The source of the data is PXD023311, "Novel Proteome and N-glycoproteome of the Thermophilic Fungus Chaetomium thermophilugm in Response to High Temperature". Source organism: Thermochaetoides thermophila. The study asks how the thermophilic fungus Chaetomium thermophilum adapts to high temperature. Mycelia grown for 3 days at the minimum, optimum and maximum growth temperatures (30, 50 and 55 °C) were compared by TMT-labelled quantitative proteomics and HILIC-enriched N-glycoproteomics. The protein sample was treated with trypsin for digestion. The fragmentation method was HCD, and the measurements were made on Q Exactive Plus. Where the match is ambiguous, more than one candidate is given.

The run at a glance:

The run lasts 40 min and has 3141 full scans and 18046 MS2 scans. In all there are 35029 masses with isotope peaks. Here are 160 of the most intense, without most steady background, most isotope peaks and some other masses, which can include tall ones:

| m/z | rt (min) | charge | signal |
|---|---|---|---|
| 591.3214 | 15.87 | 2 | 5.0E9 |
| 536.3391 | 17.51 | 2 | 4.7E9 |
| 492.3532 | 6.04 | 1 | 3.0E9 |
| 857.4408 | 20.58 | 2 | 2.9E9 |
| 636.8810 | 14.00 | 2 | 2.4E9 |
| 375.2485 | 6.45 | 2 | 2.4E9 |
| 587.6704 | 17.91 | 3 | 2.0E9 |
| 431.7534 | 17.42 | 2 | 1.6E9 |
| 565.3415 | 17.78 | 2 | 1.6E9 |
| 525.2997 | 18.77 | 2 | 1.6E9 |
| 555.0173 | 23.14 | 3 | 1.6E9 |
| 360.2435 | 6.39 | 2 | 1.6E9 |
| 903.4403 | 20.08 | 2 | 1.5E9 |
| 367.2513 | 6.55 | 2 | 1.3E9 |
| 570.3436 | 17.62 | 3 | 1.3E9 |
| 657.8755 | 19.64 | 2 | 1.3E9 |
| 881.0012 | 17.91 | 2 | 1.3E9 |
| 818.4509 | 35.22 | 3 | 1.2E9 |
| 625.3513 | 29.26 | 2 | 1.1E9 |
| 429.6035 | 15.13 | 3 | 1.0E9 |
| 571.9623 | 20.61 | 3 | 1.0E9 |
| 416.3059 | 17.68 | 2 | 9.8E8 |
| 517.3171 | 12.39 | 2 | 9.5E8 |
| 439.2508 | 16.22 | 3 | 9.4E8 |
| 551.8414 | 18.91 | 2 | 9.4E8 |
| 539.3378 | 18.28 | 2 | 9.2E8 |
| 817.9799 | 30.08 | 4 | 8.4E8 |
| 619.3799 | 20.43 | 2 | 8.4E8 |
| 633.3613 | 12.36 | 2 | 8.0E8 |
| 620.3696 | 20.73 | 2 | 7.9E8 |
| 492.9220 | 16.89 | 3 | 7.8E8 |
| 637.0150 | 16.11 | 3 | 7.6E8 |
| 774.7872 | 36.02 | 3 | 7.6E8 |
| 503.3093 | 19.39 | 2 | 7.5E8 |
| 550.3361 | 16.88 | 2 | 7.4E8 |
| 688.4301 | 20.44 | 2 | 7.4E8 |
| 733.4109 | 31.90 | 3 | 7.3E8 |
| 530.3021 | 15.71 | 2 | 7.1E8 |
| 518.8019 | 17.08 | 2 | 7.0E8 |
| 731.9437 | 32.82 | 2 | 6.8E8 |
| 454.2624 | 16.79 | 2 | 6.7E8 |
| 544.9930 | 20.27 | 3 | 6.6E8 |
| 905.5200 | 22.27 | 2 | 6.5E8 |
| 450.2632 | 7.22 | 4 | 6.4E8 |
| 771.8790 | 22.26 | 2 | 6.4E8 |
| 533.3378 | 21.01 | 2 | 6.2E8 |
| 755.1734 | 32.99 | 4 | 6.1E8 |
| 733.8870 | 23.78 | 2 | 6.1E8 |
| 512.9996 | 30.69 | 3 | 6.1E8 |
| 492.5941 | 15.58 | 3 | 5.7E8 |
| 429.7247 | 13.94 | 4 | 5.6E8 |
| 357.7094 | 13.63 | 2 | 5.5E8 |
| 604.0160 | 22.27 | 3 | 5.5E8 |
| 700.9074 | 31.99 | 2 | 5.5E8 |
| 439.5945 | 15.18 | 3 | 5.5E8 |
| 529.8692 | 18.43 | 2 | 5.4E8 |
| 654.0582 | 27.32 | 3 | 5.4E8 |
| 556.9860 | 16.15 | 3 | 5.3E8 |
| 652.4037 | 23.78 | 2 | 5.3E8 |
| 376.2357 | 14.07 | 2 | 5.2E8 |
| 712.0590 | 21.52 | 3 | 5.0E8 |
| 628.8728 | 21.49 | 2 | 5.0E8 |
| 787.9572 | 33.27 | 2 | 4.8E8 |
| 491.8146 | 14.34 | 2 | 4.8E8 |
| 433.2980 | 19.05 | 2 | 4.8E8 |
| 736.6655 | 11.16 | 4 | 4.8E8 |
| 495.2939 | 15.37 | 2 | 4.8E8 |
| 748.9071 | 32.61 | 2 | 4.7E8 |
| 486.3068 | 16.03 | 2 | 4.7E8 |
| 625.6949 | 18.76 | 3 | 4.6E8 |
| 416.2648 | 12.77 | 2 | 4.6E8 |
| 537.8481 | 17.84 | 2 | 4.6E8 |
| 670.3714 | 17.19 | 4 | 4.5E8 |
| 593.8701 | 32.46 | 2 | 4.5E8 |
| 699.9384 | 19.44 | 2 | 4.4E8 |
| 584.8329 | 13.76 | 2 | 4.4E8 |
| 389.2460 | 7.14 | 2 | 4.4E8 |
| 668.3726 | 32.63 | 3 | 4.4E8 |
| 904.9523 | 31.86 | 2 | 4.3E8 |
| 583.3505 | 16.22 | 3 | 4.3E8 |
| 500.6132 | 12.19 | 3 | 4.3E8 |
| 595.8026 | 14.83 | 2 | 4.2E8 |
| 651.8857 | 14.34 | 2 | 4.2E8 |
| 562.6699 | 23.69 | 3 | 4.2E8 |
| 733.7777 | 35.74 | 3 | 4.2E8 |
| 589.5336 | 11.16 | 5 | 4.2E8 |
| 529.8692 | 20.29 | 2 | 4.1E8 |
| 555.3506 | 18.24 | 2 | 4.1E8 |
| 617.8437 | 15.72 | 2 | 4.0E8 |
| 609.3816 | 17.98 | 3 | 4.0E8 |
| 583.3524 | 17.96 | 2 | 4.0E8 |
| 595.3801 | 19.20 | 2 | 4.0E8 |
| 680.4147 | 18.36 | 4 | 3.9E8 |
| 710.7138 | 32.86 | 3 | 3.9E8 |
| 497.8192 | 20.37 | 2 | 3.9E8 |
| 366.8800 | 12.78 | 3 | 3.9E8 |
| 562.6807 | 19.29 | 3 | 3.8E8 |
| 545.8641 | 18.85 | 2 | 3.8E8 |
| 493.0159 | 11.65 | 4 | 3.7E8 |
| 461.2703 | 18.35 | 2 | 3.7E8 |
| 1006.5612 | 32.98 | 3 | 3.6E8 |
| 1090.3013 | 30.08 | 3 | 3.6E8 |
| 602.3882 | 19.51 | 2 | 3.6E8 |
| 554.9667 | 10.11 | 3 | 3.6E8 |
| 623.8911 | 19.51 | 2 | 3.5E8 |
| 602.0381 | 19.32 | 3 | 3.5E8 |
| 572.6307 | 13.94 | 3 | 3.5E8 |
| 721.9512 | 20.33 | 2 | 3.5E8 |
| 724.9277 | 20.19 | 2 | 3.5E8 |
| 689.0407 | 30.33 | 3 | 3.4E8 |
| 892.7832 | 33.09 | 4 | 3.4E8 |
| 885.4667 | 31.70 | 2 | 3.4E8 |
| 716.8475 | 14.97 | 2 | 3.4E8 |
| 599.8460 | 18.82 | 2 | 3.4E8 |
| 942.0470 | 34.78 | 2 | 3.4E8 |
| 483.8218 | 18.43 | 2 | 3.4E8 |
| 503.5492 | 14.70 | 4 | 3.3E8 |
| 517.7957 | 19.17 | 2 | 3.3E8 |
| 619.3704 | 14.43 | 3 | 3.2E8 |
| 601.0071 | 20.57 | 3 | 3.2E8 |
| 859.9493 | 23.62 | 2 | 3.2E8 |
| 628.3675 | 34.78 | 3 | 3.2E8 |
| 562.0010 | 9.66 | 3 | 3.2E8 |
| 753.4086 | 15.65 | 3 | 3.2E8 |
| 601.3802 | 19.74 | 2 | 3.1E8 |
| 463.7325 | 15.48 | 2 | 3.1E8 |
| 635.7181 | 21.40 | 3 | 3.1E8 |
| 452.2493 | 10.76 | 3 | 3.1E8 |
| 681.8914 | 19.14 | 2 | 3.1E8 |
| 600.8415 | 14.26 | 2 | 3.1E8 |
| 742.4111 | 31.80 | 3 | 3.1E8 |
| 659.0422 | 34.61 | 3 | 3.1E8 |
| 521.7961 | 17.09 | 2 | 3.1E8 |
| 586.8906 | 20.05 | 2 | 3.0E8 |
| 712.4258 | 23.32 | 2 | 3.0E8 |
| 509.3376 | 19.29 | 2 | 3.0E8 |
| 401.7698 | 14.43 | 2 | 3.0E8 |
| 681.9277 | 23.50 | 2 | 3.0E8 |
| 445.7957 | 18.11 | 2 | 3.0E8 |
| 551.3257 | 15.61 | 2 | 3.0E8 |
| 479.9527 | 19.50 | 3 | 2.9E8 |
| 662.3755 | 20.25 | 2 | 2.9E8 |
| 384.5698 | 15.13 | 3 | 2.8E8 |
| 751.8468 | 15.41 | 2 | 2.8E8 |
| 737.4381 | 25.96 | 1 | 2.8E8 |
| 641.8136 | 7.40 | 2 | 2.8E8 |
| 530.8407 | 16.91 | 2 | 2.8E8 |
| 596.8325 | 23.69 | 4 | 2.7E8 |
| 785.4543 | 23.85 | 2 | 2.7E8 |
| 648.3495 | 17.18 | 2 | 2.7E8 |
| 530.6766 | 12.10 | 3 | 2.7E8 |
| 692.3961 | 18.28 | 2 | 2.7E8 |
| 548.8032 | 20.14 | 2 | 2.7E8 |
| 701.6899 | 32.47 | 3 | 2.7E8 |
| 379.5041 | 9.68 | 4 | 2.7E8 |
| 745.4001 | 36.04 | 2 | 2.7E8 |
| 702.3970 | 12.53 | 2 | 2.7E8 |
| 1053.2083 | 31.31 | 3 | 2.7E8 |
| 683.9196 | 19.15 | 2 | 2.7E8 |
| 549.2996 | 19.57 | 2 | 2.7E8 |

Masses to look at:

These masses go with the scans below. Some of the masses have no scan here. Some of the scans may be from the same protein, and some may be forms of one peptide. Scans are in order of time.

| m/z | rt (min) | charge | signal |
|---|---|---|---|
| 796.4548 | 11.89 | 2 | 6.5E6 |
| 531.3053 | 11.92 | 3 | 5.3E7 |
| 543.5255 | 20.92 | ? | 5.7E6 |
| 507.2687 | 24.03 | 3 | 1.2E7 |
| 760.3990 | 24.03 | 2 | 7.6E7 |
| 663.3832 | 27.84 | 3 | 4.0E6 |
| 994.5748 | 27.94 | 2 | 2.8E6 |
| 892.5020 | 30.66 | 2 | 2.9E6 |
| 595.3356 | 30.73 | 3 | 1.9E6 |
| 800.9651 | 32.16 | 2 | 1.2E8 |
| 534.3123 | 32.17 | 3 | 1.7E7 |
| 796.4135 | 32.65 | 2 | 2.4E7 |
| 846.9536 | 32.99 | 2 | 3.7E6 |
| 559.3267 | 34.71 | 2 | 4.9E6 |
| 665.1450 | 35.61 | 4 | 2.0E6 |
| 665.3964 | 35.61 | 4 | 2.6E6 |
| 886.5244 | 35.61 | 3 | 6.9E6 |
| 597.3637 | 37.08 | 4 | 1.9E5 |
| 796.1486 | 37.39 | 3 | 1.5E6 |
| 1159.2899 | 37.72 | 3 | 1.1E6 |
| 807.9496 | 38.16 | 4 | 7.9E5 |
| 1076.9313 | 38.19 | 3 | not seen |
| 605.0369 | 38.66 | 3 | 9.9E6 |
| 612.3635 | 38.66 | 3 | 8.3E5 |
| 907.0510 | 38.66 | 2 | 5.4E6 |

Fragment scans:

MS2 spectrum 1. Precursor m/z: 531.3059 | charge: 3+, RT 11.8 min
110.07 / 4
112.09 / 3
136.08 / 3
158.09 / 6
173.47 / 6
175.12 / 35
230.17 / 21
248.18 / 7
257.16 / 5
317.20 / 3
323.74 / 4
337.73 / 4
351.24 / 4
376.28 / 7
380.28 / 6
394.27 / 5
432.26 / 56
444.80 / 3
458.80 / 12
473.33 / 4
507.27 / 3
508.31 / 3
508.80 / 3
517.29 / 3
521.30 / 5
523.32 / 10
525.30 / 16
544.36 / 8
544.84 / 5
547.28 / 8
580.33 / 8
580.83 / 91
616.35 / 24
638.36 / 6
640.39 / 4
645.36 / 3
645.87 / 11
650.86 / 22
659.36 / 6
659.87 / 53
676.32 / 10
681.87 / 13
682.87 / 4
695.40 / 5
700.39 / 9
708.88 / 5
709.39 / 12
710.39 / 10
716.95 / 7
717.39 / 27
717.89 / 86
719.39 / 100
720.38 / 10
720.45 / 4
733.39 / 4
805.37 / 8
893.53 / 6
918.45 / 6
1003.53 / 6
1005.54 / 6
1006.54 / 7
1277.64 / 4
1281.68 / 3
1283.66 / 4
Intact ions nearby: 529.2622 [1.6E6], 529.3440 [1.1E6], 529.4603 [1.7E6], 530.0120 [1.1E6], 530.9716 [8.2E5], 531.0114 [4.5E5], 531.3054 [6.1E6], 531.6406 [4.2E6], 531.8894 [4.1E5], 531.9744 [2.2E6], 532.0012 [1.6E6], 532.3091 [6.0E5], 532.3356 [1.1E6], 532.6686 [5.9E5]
Assigned peaks:
- 175.12: y1
- 432.26: y4
- 547.28: y5
- 676.32: y6
- 805.37: y7
- 918.45: y8
- 638.36: y9^2
- 317.20: b1
- 337.73: b2^2
- 394.27: b3^2
- 458.80: b4^2
- 523.32: b5^2
- 580.83: b6^2
- 616.35: b7^2
- 659.87: b8^2
- 709.39: b9^2
- 158.09: y1-NH3
- 257.16: y2-NH3
- 650.86: b8-H2O^2
- 700.39: b9-H2O^2
- 525.30: precursor-H2O^3
- 112.09: Imm-R-NH3
- 230.17: intact tag
Top hit: [+229.1629]-SK[+229.1629]IEEDASVR
Estimated probability: 99%

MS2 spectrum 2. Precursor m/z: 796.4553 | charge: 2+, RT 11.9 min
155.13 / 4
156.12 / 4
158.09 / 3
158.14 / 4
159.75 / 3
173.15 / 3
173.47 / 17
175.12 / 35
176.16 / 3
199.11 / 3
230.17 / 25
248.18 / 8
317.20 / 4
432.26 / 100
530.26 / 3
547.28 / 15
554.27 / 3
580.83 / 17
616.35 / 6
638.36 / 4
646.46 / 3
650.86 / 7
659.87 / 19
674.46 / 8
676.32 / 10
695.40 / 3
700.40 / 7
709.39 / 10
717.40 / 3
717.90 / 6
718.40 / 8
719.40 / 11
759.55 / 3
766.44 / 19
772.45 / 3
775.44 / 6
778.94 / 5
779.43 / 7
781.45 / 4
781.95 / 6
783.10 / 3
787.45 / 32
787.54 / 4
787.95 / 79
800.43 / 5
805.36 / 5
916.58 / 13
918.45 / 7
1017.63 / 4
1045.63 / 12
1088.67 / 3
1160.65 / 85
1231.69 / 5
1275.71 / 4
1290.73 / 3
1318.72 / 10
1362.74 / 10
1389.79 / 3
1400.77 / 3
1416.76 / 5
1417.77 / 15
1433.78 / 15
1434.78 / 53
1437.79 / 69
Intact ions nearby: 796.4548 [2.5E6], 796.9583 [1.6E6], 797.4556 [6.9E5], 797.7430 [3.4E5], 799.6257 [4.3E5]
Same neutral mass as scan 1, at another charge and at about the same time. Recurring here: scan 1's b9^2, y1, y4, y5, y6, y7, y8 and y9^2.
Assigned peaks:
- 175.12: y1
- 432.26: y4
- 547.28: y5
- 676.32: y6
- 805.36: y7
- 918.45: y8
- 1275.71: y9
- 638.36: y9^2
- 317.20: b1
- 674.46: b2
- 787.54: b3
- 916.58: b4
- 1045.63: b5
- 1160.65: b6
- 580.83: b6^2
- 1231.69: b7
- 616.35: b7^2
- 1318.72: b8
- 659.87: b8^2
- 709.39: b9^2
- 158.09: y1-NH3
- 530.26: y5-NH3
- 650.86: b8-H2O^2
- 1400.77: b9-NH3
- 700.40: b9-H2O^2
- 646.46: a2
- 759.55: a3
- 1017.63: a5
- 1290.73: a8
- 787.45: precursor-H2O^2
- 787.95: precursor-NH3^2
- 230.17: intact tag
Top hit: [+229.1629]-SK[+229.1629]IEEDASVR
Estimated probability: 99%

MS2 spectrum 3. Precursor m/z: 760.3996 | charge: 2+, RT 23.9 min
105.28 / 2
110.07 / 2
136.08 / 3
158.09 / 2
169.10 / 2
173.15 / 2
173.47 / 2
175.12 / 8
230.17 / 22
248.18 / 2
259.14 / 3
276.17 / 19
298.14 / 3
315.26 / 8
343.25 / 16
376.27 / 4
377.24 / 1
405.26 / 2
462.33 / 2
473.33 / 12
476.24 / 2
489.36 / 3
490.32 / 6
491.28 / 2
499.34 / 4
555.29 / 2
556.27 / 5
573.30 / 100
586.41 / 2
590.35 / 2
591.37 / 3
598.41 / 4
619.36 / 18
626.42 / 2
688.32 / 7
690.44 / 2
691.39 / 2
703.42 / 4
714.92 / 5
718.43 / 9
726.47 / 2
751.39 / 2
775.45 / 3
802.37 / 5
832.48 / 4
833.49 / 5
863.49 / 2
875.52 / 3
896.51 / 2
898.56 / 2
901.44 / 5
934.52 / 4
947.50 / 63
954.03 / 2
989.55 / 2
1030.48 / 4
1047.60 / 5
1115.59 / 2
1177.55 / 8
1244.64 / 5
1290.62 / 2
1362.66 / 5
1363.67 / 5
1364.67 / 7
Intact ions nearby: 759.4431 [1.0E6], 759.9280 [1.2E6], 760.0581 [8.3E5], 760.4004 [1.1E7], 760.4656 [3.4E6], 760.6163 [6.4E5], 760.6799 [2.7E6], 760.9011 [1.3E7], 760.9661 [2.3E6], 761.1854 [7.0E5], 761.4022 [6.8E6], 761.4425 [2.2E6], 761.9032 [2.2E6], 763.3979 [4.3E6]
Assigned peaks:
- 175.12: y1
- 276.17: y2
- 476.24: y4
- 573.30: y5
- 688.32: y6
- 802.37: y8
- 901.44: y9
- 1030.48: y10
- 1177.55: y11
- 343.25: b1
- 490.32: b2
- 619.36: b3
- 718.43: b4
- 775.45: b5
- 832.48: b6
- 947.50: b7
- 1115.59: b9
- 1244.64: b10
- 158.09: y1-NH3
- 259.14: y2-NH3
- 555.29: y5-H2O
- 556.27: y5-NH3
- 315.26: a1
- 462.33: a2
- 591.37: a3
- 690.44: a4
- 751.39: precursor-H2O^2
- 169.10: int PA
- 298.14: int PAE
- 230.17: intact tag
Top hit: [+229.1629]-LFEVGGDPAETR
Estimated probability: 99%

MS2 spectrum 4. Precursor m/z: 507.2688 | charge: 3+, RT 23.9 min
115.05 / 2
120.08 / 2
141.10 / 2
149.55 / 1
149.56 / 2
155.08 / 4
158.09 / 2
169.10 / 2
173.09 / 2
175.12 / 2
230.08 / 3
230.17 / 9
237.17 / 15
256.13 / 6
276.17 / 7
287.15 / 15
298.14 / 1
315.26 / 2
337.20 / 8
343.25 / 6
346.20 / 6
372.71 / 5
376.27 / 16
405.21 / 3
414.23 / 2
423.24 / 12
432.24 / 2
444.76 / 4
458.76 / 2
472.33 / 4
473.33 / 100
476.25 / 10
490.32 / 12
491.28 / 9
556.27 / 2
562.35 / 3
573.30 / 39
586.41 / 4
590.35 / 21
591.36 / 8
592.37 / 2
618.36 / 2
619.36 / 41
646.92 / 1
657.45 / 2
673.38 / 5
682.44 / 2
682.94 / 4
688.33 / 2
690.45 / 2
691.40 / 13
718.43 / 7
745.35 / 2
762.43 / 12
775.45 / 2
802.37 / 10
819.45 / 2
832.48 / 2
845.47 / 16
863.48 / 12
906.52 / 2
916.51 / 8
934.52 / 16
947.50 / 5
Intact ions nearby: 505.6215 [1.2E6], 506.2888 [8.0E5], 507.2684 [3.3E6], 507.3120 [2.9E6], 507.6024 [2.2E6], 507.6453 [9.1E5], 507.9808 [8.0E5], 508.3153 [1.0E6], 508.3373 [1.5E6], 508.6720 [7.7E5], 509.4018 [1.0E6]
Same neutral mass as scan 3, in a different charge state and at about the same time. Recurring here: scan 3's b6, b7, y1, y2, y4, y5, y6 and y8.
Assigned peaks:
- 175.12: y1
- 276.17: y2
- 405.21: y3
- 476.25: y4
- 573.30: y5
- 287.15: y5^2
- 688.33: y6
- 745.35: y7
- 802.37: y8
- 343.25: b1
- 490.32: b2
- 619.36: b3
- 718.43: b4
- 775.45: b5
- 832.48: b6
- 947.50: b7
- 158.09: y1-NH3
- 556.27: y5-NH3
- 315.26: a1
- 230.08: int GGD
- 298.14: int PAE
- 120.08: Imm-F
- 230.17: intact tag
Top hit: [+229.1629]-LFEVGGDPAETR
Estimated probability: 99%
Likely interfering peptide: [+229.1629]-FNVTATAIPK[+229.1629], 3+, precursor 507.31. Ions: y1 376.27, y2 473.33, b2 491.28, y3 586.41, b3 590.35, y4 657.45, b4 691.40, b5 762.43, b6 863.48, b7 934.52

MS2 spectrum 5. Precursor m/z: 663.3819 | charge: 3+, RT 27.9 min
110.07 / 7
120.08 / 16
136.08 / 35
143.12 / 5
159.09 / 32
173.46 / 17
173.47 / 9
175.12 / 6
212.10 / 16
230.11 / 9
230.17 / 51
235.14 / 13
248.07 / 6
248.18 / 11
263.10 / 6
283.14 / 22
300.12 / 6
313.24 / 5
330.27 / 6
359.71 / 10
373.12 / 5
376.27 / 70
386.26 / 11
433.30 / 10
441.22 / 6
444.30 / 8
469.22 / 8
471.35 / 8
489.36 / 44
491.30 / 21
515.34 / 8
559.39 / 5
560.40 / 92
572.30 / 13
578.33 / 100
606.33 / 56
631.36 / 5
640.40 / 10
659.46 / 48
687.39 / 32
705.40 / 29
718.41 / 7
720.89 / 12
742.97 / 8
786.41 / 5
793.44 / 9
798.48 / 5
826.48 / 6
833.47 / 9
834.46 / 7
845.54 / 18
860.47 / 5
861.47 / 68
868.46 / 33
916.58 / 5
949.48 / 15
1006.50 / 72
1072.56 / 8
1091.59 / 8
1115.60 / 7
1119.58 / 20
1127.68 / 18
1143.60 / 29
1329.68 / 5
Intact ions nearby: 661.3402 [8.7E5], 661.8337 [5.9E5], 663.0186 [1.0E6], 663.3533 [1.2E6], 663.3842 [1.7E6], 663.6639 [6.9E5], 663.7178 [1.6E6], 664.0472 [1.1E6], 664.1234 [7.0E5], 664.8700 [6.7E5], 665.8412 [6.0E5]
Assigned peaks:
- 376.27: y1
- 489.36: y2
- 560.40: y3
- 659.46: y4
- 845.54: y5
- 916.58: y6
- 1127.68: y8
- 742.97: y9^2
- 861.47: b5
- 1072.56: b7
- 1143.60: b8
- 572.30: b8^2
- 1329.68: b9
- 471.35: y2-H2O
- 373.12: b3-H2O
- 833.47: a5
- 1115.60: a8
- 283.14: int PNA
- 469.22: int PNAW
- 640.40: int K[+229.1629]PNA
- 718.41: int SC[+57.0215]IK[+229.1629]
- 159.09: Imm-W
- 230.17: intact tag
Top hit: [+42.0106]-TSC[+57.0215]IK[+229.1629]PNAWVALK[+229.1629]
Estimated probability: 99%

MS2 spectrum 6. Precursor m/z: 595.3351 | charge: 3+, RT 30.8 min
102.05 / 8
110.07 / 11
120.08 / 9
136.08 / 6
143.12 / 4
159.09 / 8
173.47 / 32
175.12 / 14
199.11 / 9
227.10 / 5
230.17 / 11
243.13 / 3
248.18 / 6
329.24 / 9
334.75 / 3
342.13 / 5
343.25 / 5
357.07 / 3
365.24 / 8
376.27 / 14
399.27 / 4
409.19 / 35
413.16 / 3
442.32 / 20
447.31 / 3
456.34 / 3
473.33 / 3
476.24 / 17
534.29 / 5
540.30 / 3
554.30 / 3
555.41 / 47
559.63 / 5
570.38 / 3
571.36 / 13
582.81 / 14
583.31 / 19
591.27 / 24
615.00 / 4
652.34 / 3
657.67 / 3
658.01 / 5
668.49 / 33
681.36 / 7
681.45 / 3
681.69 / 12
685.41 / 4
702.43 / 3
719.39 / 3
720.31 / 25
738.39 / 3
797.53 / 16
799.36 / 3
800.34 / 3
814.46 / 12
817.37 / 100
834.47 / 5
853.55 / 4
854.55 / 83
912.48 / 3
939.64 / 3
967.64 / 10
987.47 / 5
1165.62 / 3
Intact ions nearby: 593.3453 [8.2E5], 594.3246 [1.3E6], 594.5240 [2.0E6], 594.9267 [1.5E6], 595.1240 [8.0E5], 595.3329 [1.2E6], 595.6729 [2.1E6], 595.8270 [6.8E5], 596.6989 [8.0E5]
Assigned peaks:
- 175.12: y1
- 476.24: y4
- 591.27: y5
- 720.31: y6
- 817.37: y7
- 409.19: y7^2
- 987.47: y9
- 329.24: b1
- 442.32: b2
- 555.41: b3
- 668.49: b4
- 797.53: b5
- 854.55: b6
- 967.64: b7
- 799.36: y7-H2O
- 800.34: y7-NH3
- 719.39: y13-H2O^2
- 939.64: a7
- 199.11: int PE-CO
- 227.10: int PE
- 243.13: int LE
- 342.13: int PED
- 413.16: int PEDA
- 102.05: Imm-E
- 230.17: intact tag
Top hit: [+229.1629]-VLILEGLPEDATER
Estimated probability: 99%

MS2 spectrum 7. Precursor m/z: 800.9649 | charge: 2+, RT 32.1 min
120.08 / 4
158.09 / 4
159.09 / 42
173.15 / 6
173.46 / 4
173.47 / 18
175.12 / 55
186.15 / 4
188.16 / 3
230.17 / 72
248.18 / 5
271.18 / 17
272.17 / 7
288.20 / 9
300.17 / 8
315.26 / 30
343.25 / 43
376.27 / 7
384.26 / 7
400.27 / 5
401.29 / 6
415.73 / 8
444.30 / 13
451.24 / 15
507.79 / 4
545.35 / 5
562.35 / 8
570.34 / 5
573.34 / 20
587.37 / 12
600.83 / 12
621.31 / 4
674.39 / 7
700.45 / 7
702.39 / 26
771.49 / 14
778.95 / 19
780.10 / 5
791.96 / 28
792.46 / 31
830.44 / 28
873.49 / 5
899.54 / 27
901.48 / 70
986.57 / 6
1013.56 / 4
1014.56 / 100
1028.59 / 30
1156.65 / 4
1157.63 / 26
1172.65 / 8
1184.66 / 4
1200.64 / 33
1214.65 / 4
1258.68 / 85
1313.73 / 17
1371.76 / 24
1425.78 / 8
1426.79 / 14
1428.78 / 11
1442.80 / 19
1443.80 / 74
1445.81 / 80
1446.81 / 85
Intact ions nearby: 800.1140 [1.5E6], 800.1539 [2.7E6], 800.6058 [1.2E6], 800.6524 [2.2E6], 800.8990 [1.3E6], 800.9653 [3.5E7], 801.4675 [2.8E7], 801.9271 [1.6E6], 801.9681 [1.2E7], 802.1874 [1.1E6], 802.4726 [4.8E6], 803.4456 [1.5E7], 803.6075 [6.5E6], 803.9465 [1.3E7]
Assigned peaks:
- 175.12: y1
- 288.20: y2
- 401.29: y3
- 587.37: y4
- 700.45: y5
- 771.49: y6
- 899.54: y7
- 1028.59: y8
- 1157.63: y9
- 1258.68: y10
- 343.25: b1
- 444.30: b2
- 573.34: b3
- 702.39: b4
- 830.44: b5
- 901.48: b6
- 1014.56: b7
- 1200.64: b8
- 1313.73: b9
- 158.09: y1-NH3
- 271.18: y2-NH3
- 384.26: y3-NH3
- 570.34: y4-NH3
- 315.26: a1
- 545.35: a3
- 674.39: a4
- 873.49: a6
- 986.57: a7
- 1172.65: a8
- 791.96: precursor-H2O^2
- 272.17: int LW-CO
- 300.17: int LW
- 159.09: Imm-W
- 230.17: intact tag
- 792.46: precursor-H2O^2 13C
Top hit: [+229.1629]-LTEEQALWIIR
Estimated probability: 99%

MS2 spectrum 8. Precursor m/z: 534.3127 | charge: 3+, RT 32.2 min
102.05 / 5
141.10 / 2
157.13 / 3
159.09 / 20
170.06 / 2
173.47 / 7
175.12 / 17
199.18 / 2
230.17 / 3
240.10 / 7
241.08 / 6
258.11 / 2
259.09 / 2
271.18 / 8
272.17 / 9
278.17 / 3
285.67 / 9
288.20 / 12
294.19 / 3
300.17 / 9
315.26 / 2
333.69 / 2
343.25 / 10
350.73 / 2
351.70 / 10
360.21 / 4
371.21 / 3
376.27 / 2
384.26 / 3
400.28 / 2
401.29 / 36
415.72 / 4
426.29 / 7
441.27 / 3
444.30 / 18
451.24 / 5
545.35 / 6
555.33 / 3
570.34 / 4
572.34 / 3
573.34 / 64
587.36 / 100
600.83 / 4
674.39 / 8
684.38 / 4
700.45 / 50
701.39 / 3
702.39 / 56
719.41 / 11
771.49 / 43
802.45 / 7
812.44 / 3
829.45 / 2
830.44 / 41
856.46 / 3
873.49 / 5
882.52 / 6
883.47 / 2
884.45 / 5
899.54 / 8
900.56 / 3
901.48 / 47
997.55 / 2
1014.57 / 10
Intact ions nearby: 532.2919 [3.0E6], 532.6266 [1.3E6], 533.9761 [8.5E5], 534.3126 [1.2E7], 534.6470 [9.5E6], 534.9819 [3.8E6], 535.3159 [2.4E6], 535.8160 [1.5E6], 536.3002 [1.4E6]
Same neutral mass as scan 7, in a different charge state and at about the same time. Shared peaks include that scan's b7, y1, y2, y3, y4, y5, y6 and y7.
Assigned peaks:
- 175.12: y1
- 288.20: y2
- 401.29: y3
- 587.36: y4
- 294.19: y4^2
- 700.45: y5
- 350.73: y5^2
- 771.49: y6
- 899.54: y7
- 343.25: b1
- 444.30: b2
- 573.34: b3
- 702.39: b4
- 830.44: b5
- 901.48: b6
- 1014.57: b7
- 271.18: y2-NH3
- 384.26: y3-NH3
- 570.34: y4-NH3
- 285.67: y4-NH3^2
- 882.52: y7-NH3
- 426.29: b2-H2O
- 555.33: b3-H2O
- 684.38: b4-H2O
- 812.44: b5-H2O
- 883.47: b6-H2O
- 884.45: b6-NH3
- 997.55: b7-NH3
- 315.26: a1
- 545.35: a3
- 674.39: a4
- 802.45: a5
- 873.49: a6
- 240.10: int EQ-H2O
- 241.08: int EE-H2O
- 258.11: int EQ
- 259.09: int EE
- 272.17: int LW-CO
- 300.17: int LW
- 371.21: int ALW
- 102.05: Imm-E
- 159.09: Imm-W
- 230.17: intact tag
Top hit: [+229.1629]-LTEEQALWIIR
Estimated probability: 99%

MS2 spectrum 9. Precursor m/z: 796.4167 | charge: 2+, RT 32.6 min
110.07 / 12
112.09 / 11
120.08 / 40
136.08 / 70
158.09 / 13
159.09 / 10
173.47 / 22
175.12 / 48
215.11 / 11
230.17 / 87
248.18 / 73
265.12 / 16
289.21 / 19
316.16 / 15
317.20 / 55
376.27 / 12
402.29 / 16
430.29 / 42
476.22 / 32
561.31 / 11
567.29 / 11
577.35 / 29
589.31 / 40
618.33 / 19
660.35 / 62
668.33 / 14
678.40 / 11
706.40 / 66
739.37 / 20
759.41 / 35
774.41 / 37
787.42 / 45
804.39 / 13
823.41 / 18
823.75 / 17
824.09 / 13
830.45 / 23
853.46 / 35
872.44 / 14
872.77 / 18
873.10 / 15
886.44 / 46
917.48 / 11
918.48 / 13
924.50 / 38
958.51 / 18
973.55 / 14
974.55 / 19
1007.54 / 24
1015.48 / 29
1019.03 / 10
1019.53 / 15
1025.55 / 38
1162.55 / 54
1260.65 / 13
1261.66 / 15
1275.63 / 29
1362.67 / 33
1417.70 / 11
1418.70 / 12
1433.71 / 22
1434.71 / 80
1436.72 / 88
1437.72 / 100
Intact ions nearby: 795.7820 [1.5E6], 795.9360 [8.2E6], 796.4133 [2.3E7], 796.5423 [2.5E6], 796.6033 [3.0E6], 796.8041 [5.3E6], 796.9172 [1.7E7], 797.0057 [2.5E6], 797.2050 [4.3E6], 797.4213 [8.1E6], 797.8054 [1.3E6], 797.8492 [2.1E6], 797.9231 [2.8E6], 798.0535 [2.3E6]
Assigned peaks:
- 175.12: y1
- 567.29: y5
- 668.33: y6
- 739.37: y7
- 886.44: y8
- 1015.48: y9
- 1162.55: y10
- 1275.63: y11
- 317.20: b1
- 430.29: b2
- 577.35: b3
- 706.40: b4
- 853.46: b5
- 924.50: b6
- 1025.55: b7
- 158.09: y1-NH3
- 215.11: y2-NH3
- 316.16: y3-NH3
- 1007.54: b7-H2O
- 289.21: a1
- 402.29: a2
- 678.40: a4
- 787.42: precursor-H2O^2
- 265.12: int TY
- 112.09: Imm-R-NH3
- 120.08: Imm-F
- 136.08: Imm-Y
- 230.17: intact tag
Top hit: [+229.1629]-SLFEFATYATGR
Estimated probability: 99%

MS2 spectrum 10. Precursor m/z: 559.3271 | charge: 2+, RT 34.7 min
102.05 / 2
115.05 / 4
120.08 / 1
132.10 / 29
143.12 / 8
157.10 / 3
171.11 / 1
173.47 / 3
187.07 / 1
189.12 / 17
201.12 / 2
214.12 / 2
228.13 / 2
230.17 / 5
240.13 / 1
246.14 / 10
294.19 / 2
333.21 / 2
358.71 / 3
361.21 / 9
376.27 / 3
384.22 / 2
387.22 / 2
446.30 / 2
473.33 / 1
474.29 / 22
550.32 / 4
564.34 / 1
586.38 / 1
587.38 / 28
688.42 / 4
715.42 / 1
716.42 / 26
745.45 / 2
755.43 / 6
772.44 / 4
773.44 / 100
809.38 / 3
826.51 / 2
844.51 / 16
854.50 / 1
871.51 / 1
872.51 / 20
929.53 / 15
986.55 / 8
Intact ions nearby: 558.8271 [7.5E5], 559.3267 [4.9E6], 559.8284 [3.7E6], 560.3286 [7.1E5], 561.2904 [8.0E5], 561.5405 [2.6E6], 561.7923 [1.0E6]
Assigned peaks:
- 132.10: y1
- 189.12: y2
- 246.14: y3
- 361.21: b1
- 474.29: b2
- 587.38: b3
- 716.42: b4
- 773.44: b5
- 872.51: b6
- 929.53: b7
- 986.55: b8
- 171.11: y2-H2O
- 228.13: y3-H2O
- 755.43: b5-H2O
- 854.50: b6-H2O
- 333.21: a1
- 446.30: a2
- 688.42: a4
- 745.45: a5
- 844.51: a6
- 550.32: precursor-H2O^2
- 115.05: int GG
- 157.10: int GV
- 187.07: int EG
- 214.12: int GVG
- 102.05: Imm-E
- 230.17: intact tag
Top hit: [+229.1629]-MLLEGVGGL
Estimated probability: 99%

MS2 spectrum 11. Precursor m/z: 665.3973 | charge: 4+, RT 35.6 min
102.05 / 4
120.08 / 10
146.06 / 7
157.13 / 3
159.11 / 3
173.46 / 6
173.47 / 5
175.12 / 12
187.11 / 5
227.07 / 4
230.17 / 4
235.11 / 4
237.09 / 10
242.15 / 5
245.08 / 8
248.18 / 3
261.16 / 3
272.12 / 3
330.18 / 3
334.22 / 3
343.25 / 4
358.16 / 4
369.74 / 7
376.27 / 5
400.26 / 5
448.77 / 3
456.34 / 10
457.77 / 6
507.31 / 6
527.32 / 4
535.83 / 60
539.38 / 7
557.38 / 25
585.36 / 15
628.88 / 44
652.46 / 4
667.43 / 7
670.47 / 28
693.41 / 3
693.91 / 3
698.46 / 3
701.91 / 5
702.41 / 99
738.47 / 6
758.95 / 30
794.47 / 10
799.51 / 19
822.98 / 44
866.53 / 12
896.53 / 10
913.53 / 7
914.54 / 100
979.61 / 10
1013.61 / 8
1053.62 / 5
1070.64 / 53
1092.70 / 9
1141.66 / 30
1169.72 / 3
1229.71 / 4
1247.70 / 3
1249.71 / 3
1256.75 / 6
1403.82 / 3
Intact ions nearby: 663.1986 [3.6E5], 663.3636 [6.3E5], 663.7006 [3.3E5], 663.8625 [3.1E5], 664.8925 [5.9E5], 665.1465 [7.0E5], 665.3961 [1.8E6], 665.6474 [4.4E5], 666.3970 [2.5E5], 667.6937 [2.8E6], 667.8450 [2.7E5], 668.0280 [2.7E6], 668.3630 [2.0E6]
Assigned peaks:
- 175.12: y1
- 535.83: y7^2
- 1169.72: y8
- 585.36: y8^2
- 1256.75: y9
- 628.88: y9^2
- 1403.82: y10
- 702.41: y10^2
- 758.95: y11^2
- 794.47: y12^2
- 822.98: y13^2
- 343.25: b1
- 456.34: b2
- 557.38: b3
- 670.47: b4
- 799.51: b5
- 914.54: b6
- 1013.61: b7
- 1141.66: b9
- 1053.62: y7-NH3
- 527.32: y7-NH3^2
- 693.41: y10-H2O^2
- 693.91: y10-NH3^2
- 539.38: b3-H2O
- 652.46: b4-H2O
- 896.53: b6-H2O
- 159.11: int SV-CO
- 187.11: int SV
- 227.07: int ED-H2O
- 235.11: int FS
- 242.15: int GAI
- 245.08: int ED
- 261.16: int IF
- 272.12: int DVG
- 358.16: int LED
- 102.05: Imm-E
- 120.08: Imm-F
- 230.17: intact tag
Top hit: [+229.1629]-LLTLEDVGAIFSVPVNLK[+229.1629]DR isolated at M+1
Estimated probability: 99%

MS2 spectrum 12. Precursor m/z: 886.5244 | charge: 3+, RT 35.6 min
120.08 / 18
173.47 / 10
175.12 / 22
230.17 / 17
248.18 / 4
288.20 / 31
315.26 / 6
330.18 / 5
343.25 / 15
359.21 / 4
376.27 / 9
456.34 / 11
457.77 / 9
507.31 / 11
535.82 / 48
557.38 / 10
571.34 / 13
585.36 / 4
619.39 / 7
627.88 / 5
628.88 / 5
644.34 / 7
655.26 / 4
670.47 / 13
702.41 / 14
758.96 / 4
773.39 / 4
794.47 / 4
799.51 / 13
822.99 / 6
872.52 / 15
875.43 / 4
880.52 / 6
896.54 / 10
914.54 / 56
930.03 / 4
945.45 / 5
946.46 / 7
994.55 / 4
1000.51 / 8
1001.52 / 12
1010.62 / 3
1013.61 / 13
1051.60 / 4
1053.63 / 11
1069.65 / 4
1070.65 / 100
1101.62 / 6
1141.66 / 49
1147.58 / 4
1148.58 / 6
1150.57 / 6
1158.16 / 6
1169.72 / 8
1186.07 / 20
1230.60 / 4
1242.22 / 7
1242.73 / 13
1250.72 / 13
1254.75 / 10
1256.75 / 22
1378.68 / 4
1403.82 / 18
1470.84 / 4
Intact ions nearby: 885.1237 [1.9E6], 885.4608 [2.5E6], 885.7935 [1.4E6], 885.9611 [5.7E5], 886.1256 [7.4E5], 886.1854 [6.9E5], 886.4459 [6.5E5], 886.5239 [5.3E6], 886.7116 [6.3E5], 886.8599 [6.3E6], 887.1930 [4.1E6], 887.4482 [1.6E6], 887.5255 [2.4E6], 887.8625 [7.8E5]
Assigned peaks:
- 175.12: y1
- 535.82: y7^2
- 1169.72: y8
- 585.36: y8^2
- 1256.75: y9
- 628.88: y9^2
- 1403.82: y10
- 702.41: y10^2
- 758.96: y11^2
- 794.47: y12^2
- 822.99: y13^2
- 872.52: y14^2
- 930.03: y15^2
- 994.55: y16^2
- 1101.62: y18^2
- 1158.16: y19^2
- 343.25: b1
- 456.34: b2
- 557.38: b3
- 670.47: b4
- 799.51: b5
- 914.54: b6
- 1013.61: b7
- 1141.66: b9
- 1254.75: b10
- 1242.22: b19^2
- 1053.63: y7-NH3
- 1470.84: b12-H2O
- 315.26: a1
- 880.52: precursor-H2O^3
- 896.54: int PVNLK[+229.1629]D
- 120.08: Imm-F
- 230.17: intact tag
- 1242.73: b19^2 13C
Top hit: [+229.1629]-LLTLEDVGAIFSVPVNLK[+229.1629]DR
Estimated probability: 99%

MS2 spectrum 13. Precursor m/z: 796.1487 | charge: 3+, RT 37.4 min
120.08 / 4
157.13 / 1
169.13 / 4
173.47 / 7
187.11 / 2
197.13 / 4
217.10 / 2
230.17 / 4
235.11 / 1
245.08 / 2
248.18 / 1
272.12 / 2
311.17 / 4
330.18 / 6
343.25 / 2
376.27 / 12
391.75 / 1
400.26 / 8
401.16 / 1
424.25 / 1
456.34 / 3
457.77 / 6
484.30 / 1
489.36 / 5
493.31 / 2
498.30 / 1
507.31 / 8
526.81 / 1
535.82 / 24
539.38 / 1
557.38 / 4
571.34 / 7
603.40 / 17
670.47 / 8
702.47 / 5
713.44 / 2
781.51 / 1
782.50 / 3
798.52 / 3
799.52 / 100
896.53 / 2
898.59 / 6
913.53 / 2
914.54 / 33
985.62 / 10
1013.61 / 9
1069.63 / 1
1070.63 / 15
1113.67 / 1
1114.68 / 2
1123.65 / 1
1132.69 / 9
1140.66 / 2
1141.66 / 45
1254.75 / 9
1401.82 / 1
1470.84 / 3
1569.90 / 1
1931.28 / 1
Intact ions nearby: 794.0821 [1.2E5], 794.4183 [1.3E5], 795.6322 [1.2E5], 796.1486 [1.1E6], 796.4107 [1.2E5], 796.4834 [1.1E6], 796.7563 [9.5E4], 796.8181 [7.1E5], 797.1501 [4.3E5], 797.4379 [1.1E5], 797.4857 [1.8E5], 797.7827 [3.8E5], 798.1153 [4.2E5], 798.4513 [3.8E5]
Relative to scan 12, the neutral mass is about 271.13 Da lighter. Recurring here: scan 12's b1, b2, b3, b4, b6, b7, b9 and b10. Moved by the same mass, divided by the ion's charge: scan 12's y7^2 to 400.26 (y5^2 here), y8 to 898.59 (y6 here), y9 to 985.62 (y7 here), y9^2 to 493.31 (y7^2 here), y10 to 1132.69 (y8 here).
Assigned peaks:
- 376.27: y1
- 489.36: y2
- 603.40: y3
- 702.47: y4
- 400.26: y5^2
- 898.59: y6
- 985.62: y7
- 493.31: y7^2
- 1132.69: y8
- 343.25: b1
- 456.34: b2
- 557.38: b3
- 670.47: b4
- 914.54: b6
- 1013.61: b7
- 1070.63: b8
- 1141.66: b9
- 1254.75: b10
- 1401.82: b11
- 782.50: y5-NH3
- 391.75: y5-NH3^2
- 1114.68: y8-H2O
- 539.38: b3-H2O
- 896.53: b6-H2O
- 1123.65: b9-H2O
- 1470.84: b12-H2O
- 1569.90: b13-H2O
- 1113.67: a9
- 169.13: int VP-CO
- 187.11: int SV
- 197.13: int VP
- 217.10: int FS-H2O
- 235.11: int FS
- 245.08: int ED
- 272.12: int DVG
- 311.17: int PVN
- 401.16: int EDVG
- 424.25: int PVNL
- 120.08: Imm-F
- 230.17: intact tag
Top hit: [+229.1629]-LLTLEDVGAIFSVPVNLK[+229.1629]
Estimated probability: 99%

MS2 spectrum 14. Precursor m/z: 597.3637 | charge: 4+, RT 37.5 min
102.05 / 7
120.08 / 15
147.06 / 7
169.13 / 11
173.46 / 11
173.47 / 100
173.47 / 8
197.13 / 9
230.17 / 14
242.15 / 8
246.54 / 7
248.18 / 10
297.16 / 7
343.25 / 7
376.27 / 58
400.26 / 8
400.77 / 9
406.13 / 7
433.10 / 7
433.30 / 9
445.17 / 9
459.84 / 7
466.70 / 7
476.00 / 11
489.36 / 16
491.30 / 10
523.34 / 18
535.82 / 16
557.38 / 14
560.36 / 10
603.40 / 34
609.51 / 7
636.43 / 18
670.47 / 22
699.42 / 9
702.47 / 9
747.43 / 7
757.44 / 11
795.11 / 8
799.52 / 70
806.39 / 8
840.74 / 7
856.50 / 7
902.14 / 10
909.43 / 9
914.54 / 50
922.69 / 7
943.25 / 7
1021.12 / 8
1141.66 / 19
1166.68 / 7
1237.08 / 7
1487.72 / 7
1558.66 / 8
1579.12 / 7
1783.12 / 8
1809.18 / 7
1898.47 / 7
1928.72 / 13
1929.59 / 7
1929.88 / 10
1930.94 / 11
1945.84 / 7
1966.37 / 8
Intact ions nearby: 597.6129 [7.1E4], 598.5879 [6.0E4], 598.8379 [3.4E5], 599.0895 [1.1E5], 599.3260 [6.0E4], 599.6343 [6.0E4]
Same neutral mass as scan 13, in a different charge state and at about the same time. The peaks in common include scan 13's b4, b6, b9, y1, y2, y3, y4 and y5^2.
Assigned peaks:
- 376.27: y1
- 489.36: y2
- 603.40: y3
- 702.47: y4
- 400.26: y5^2
- 343.25: b1
- 557.38: b3
- 670.47: b4
- 799.52: b5
- 914.54: b6
- 1141.66: b9
- 242.15: int GAI
- 102.05: Imm-E
- 120.08: Imm-F
- 230.17: intact tag
Top hit: [+229.1629]-LLTLEDVGAIFSVPVNLK[+229.1629]
Estimated probability: 99%

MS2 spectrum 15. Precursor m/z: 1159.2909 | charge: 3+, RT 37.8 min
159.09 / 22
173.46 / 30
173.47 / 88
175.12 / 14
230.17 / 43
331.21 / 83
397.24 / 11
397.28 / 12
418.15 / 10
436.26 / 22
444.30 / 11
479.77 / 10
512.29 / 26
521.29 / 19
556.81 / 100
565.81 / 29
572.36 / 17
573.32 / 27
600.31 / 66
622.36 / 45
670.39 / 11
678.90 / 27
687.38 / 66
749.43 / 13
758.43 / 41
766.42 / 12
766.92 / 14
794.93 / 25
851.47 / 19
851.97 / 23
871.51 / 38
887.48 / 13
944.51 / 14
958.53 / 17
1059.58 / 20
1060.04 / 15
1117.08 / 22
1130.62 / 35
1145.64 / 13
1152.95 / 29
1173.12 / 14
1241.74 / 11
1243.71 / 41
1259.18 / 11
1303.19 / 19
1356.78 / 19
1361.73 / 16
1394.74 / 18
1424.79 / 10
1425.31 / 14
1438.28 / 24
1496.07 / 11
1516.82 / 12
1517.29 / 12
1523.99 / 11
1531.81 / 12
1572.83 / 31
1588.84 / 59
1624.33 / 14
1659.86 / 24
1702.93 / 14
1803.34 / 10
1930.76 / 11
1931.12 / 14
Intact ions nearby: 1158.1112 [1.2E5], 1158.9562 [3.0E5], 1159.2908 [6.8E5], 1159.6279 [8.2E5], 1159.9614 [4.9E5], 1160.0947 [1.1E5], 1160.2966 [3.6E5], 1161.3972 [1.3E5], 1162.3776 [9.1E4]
Assigned peaks:
- 175.12: y1
- 331.21: y3
- 600.31: y6
- 1145.64: y9
- 573.32: y9^2
- 1361.73: y11
- 1531.81: y13
- 766.42: y13^2
- 1588.84: y14
- 794.93: y14^2
- 851.47: y15^2
- 944.51: y16^2
- 1060.04: y18^2
- 1173.12: y20^2
- 1259.18: y22^2
- 1394.74: y25^2
- 444.30: b2
- 572.36: b3
- 687.38: b4
- 758.43: b5
- 871.51: b6
- 958.53: b7
- 1059.58: b8
- 1130.62: b9
- 1243.71: b10
- 1356.78: b11
- 1516.82: b12
- 1438.28: b23^2
- 1572.83: b26^2
- 521.29: y8-NH3^2
- 1152.95: precursor-H2O^3
- 418.15: int C[+57.0215]AW
- 159.09: Imm-W
- 230.17: intact tag
- 766.92: y13^2 13C
- 851.97: y15^2 13C
Top hit: [+229.1629]-TLQDAISTALLC[+57.0215]AWLGGLSESTK[+229.1629]PGDVGR isolated at M+1
Estimated probability: 99%

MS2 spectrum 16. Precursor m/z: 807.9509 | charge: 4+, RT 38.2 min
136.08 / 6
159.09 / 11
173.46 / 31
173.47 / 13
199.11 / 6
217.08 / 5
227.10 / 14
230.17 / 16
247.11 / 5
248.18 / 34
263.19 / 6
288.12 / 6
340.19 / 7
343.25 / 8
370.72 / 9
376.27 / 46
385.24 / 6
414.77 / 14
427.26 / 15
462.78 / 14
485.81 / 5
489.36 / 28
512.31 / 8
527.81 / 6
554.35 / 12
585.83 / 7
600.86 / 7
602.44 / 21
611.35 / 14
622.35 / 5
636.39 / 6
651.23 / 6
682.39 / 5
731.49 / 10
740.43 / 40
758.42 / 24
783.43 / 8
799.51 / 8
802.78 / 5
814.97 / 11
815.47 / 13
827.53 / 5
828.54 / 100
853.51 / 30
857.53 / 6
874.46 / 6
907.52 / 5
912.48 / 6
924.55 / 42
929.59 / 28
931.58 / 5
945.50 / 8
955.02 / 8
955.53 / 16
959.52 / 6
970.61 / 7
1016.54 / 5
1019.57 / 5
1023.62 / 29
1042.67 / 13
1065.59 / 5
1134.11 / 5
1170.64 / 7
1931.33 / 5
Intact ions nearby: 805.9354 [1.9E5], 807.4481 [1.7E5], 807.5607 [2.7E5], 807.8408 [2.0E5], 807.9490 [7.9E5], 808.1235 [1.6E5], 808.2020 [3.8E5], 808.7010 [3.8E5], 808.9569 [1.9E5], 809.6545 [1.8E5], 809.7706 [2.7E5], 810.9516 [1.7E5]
Assigned peaks:
- 376.27: y1
- 489.36: y2
- 602.44: y3
- 731.49: y4
- 828.54: y5
- 414.77: y5^2
- 929.59: y6
- 1042.67: y7
- 343.25: b1
- 554.35: b3
- 740.43: b4
- 853.51: b5
- 924.55: b6
- 1023.62: b7
- 1170.64: b8
- 907.52: b6-NH3
- 199.11: int TP
- 217.08: int SE
- 227.10: int PE
- 247.11: int VM[+15.9949]
- 288.12: int ESA
- 340.19: int PEL
- 159.09: Imm-W
- 230.17: intact tag
Top hit: [+229.1629]-LPNWLAVM[+15.9949]SESAEITDALLTPELIK[+229.1629]
Estimated probability: 99%

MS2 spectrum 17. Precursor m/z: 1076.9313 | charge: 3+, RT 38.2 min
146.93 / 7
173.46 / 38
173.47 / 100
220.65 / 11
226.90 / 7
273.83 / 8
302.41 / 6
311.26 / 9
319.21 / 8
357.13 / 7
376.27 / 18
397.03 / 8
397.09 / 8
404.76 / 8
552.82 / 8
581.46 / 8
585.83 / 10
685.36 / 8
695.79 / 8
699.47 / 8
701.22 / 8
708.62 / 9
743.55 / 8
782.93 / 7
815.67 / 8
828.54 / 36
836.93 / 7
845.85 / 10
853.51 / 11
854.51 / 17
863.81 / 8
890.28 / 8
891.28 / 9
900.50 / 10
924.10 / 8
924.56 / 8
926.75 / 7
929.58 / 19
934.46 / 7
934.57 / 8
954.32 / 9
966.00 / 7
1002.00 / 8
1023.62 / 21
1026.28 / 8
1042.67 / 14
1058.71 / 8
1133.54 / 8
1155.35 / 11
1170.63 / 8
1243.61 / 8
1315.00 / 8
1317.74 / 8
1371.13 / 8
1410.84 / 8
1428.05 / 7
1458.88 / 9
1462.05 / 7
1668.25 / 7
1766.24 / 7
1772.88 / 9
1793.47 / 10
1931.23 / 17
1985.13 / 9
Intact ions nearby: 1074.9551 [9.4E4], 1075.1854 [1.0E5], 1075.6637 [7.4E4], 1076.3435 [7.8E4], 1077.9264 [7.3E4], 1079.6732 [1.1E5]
Same neutral mass as scan 16, at another charge and at about the same time. The peaks in common include scan 16's b5, b6, b7, b8, y1, y5, y6 and y7.
Assigned peaks:
- 376.27: y1
- 828.54: y5
- 929.58: y6
- 1042.67: y7
- 853.51: b5
- 924.56: b6
- 1023.62: b7
- 1170.63: b8
Top hit: [+229.1629]-LPNWLAVM[+15.9949]SESAEITDALLTPELIK[+229.1629]
Estimated probability: 90%

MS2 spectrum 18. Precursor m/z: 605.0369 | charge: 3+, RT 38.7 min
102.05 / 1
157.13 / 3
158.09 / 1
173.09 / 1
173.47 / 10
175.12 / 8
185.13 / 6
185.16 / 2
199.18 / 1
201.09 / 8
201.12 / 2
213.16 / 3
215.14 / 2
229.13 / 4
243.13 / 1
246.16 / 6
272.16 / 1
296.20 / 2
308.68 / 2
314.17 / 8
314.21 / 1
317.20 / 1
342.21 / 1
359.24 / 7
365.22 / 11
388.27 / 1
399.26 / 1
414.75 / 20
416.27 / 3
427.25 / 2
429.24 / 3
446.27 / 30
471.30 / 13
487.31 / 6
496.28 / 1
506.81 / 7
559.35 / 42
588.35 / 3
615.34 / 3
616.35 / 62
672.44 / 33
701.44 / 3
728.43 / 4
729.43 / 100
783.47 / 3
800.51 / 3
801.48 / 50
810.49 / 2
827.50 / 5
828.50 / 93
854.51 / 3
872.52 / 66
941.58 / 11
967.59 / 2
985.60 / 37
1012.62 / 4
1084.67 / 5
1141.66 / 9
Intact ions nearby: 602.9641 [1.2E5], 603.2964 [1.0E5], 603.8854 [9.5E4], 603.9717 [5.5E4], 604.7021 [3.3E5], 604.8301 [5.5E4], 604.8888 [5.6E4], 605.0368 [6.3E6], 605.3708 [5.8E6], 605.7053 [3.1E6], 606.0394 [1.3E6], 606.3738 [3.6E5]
Assigned peaks:
- 175.12: y1
- 246.16: y2
- 359.24: y3
- 446.27: y4
- 559.35: y5
- 672.44: y6
- 801.48: y7
- 872.52: y8
- 985.60: y9
- 1084.67: y10
- 317.20: b1
- 416.27: b2
- 487.31: b3
- 616.35: b4
- 729.43: b5
- 828.50: b6
- 941.58: b7
- 1012.62: b8
- 1141.66: b9
- 158.09: y1-NH3
- 229.13: y2-NH3
- 342.21: y3-NH3
- 429.24: y4-NH3
- 783.47: y7-H2O
- 854.51: y8-H2O
- 967.59: y9-H2O
- 810.49: b6-H2O
- 388.27: a2
- 588.35: a4
- 701.44: a5
- 800.51: a6
- 157.13: int IA-CO
- 173.09: int AE-CO
- 185.13: int IA
- 185.16: int LV-CO
- 201.09: int AE
- 201.12: int IS
- 213.16: int LV
- 215.14: int EL-CO
- 243.13: int EL
- 272.16: int SLA
- 296.20: int IIS-H2O
- 314.17: int AEL
- 314.21: int IIS
- 427.25: int IAEI
- 102.05: Imm-E
Top hit: [+229.1629]-SVAELVIAEIISLAR
Estimated probability: 99%

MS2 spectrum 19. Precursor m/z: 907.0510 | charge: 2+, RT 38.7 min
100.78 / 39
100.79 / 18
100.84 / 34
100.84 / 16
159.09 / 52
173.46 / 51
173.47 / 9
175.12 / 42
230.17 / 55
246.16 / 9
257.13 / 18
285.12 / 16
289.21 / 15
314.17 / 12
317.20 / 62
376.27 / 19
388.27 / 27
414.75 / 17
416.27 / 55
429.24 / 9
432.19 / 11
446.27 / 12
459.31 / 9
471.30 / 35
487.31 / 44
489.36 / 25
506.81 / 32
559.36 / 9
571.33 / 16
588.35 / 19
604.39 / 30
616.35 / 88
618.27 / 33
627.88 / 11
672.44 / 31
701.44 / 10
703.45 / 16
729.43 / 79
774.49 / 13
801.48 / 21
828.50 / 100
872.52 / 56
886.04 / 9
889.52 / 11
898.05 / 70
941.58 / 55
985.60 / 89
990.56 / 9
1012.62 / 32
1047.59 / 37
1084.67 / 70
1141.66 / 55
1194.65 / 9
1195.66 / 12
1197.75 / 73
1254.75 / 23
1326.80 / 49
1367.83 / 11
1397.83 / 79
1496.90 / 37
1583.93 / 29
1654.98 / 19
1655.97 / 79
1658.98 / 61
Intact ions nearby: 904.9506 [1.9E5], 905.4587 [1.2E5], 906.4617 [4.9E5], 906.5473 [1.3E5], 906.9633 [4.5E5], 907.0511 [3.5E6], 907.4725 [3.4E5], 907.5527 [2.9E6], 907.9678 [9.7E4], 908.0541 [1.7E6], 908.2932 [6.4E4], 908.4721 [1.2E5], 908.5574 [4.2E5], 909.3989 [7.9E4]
Same neutral mass as scan 18, in a different charge state and at about the same time. The peaks in common include that scan's y2, y4, y5, y6, y7, y8, y9 and y10.
Assigned peaks:
- 175.12: y1
- 246.16: y2
- 446.27: y4
- 559.36: y5
- 672.44: y6
- 801.48: y7
- 872.52: y8
- 985.60: y9
- 1084.67: y10
- 1197.75: y11
- 1326.80: y12
- 1397.83: y13
- 1496.90: y14
- 317.20: b1
- 416.27: b2
- 487.31: b3
- 616.35: b4
- 729.43: b5
- 828.50: b6
- 941.58: b7
- 1012.62: b8
- 1141.66: b9
- 1254.75: b10
- 1367.83: b11
- 429.24: y4-NH3
- 289.21: a1
- 388.27: a2
- 459.31: a3
- 588.35: a4
- 701.44: a5
- 898.05: precursor-H2O^2
- 314.17: int AEL
- 230.17: intact tag
Top hit: [+229.1629]-SVAELVIAEIISLAR
Estimated probability: 99%

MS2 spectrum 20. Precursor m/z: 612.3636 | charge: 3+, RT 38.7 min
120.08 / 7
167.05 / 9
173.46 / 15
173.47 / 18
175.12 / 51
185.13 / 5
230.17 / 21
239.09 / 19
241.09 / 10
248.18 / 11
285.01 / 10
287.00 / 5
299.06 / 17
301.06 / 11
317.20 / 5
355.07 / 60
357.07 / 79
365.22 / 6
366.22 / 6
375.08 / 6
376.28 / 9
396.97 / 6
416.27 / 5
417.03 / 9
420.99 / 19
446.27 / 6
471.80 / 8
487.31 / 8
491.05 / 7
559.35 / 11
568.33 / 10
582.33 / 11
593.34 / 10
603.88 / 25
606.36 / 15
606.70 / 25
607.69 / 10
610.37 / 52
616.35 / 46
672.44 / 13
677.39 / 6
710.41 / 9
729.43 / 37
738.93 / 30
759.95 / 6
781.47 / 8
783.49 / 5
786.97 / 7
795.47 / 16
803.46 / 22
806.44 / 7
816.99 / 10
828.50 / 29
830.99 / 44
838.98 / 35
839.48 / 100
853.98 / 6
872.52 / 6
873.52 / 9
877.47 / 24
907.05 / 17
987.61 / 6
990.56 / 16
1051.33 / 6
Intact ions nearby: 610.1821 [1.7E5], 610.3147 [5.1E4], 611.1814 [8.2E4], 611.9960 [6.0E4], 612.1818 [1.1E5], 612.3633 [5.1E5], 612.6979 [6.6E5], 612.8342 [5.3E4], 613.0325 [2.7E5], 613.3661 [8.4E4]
Against scan 18, the neutral mass is about 21.98 Da heavier. Shared peaks include that scan's b3, b4, b5, b6, y1, y4, y5 and y6.
Assigned peaks:
- 175.12: y1
- 446.27: y4
- 559.35: y5
- 672.44: y6
- 610.37: y11^2
- 710.41: y13^2
- 759.95: y14^2
- 317.20: b1
- 416.27: b2
- 487.31: b3
- 616.35: b4
- 729.43: b5
- 828.50: b6
- 806.44: y7-NH3
- 877.47: y8-NH3
- 990.56: y9-NH3
- 606.36: precursor-H2O^3
- 230.17: intact tag
- 606.70: precursor-H2O^3 13C
Top hit: [+229.1629]-SVAELVIAEIISLAR, carrying a sodium ion in place of a proton (+21.982 Da) at an undetermined site
Estimated probability: 90%

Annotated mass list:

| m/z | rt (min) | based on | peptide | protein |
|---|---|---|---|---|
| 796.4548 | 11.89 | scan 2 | [+229.1629]-SK[+229.1629]IEEDASVR | Putative sequence-specific DNA binding protein (G0SDS6) |
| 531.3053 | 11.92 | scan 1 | [+229.1629]-SK[+229.1629]IEEDASVR | Putative sequence-specific DNA binding protein (G0SDS6) |
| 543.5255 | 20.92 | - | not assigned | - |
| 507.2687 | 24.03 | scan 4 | [+229.1629]-LFEVGGDPAETR | Serine/threonine-protein phosphatase (G0SGT5) |
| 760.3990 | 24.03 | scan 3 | [+229.1629]-LFEVGGDPAETR | Serine/threonine-protein phosphatase (G0SGT5) |
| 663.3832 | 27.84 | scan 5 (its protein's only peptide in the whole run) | [+42.0106]-TSC[+57.0215]IK[+229.1629]PNAWVALK[+229.1629] | tRNA (adenine(58)-N(1))-methyltransferase non-catalytic subunit TRM6 (G0S3F1) (rests on one peptide) |
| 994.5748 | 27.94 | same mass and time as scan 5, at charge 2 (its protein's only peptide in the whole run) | [+42.0106]-TSC[+57.0215]IK[+229.1629]PNAWVALK[+229.1629] | tRNA (adenine(58)-N(1))-methyltransferase non-catalytic subunit TRM6 (G0S3F1) (rests on one peptide) |
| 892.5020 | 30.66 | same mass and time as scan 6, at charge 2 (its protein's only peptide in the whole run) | [+229.1629]-VLILEGLPEDATER | RNA binding protein (G0S1M4) (rests on one peptide) |
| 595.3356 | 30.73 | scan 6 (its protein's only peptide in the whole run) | [+229.1629]-VLILEGLPEDATER | RNA binding protein (G0S1M4) (rests on one peptide) |
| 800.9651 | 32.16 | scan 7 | [+229.1629]-LTEEQALWIIR | Serine/threonine-protein phosphatase (G0SGT5) |
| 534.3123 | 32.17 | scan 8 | [+229.1629]-LTEEQALWIIR | Serine/threonine-protein phosphatase (G0SGT5) |
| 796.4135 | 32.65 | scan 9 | [+229.1629]-SLFEFATYATGR | Uncharacterized protein (G0S5M5) |
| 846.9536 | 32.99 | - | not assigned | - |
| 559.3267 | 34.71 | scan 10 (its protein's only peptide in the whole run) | [+229.1629]-MLLEGVGGL | Letm1 RBD domain-containing protein (G0S270) (rests on one peptide) |
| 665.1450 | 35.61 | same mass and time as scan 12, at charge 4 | [+229.1629]-LLTLEDVGAIFSVPVNLK[+229.1629]DR | Putative sequence-specific DNA binding protein (G0SDS6) |
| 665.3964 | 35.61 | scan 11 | [+229.1629]-LLTLEDVGAIFSVPVNLK[+229.1629]DR isolated at M+1 | Putative sequence-specific DNA binding protein (G0SDS6) |
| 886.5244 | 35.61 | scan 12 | [+229.1629]-LLTLEDVGAIFSVPVNLK[+229.1629]DR | Putative sequence-specific DNA binding protein (G0SDS6) |
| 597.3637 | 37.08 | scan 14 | [+229.1629]-LLTLEDVGAIFSVPVNLK[+229.1629] | Putative sequence-specific DNA binding protein (G0SDS6) |
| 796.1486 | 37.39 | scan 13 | [+229.1629]-LLTLEDVGAIFSVPVNLK[+229.1629] | Putative sequence-specific DNA binding protein (G0SDS6) |
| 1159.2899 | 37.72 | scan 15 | [+229.1629]-TLQDAISTALLC[+57.0215]AWLGGLSESTK[+229.1629]PGDVGR isolated at M+1 | Putative sequence-specific DNA binding protein (G0SDS6) |
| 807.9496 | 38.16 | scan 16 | [+229.1629]-LPNWLAVM[+15.9949]SESAEITDALLTPELIK[+229.1629] | Uncharacterized protein (G0S5M5) |
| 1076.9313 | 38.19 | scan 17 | [+229.1629]-LPNWLAVM[+15.9949]SESAEITDALLTPELIK[+229.1629] | Uncharacterized protein (G0S5M5) |
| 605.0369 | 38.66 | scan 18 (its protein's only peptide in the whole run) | [+229.1629]-SVAELVIAEIISLAR | 2-oxoglutarate reductase (G0S7G7) (rests on one peptide) |
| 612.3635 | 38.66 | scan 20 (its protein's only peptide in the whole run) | [+229.1629]-SVAELVIAEIISLAR with a sodium ion in place of a proton (+21.982 Da) (unlocalised) | 2-oxoglutarate reductase (G0S7G7) (rests on one peptide) |
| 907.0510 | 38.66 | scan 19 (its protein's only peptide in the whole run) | [+229.1629]-SVAELVIAEIISLAR | 2-oxoglutarate reductase (G0S7G7) (rests on one peptide) |

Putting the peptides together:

- Scans 1, 2, 11, 12, 13, 14 and 15: 4 peptides of Putative sequence-specific DNA binding protein (CTHT_0052830, G0SDS6, Chaetomium thermophilum). These scans cover residues 15-24 and 96-144 of its 238 residues.
- Scans 3, 4, 7 and 8: 2 peptides of Serine/threonine-protein phosphatase (CTHT_0067500, G0SGT5, Chaetomium thermophilum). These scans cover residues 97-107 and 142-153 of its 562 residues.
- Scans 9, 16 and 17: 2 peptides of Uncharacterized protein (CTHT_0024800, G0S5M5, Chaetomium thermophilum). These scans cover residues 157-168 and 276-300 of its 447 residues.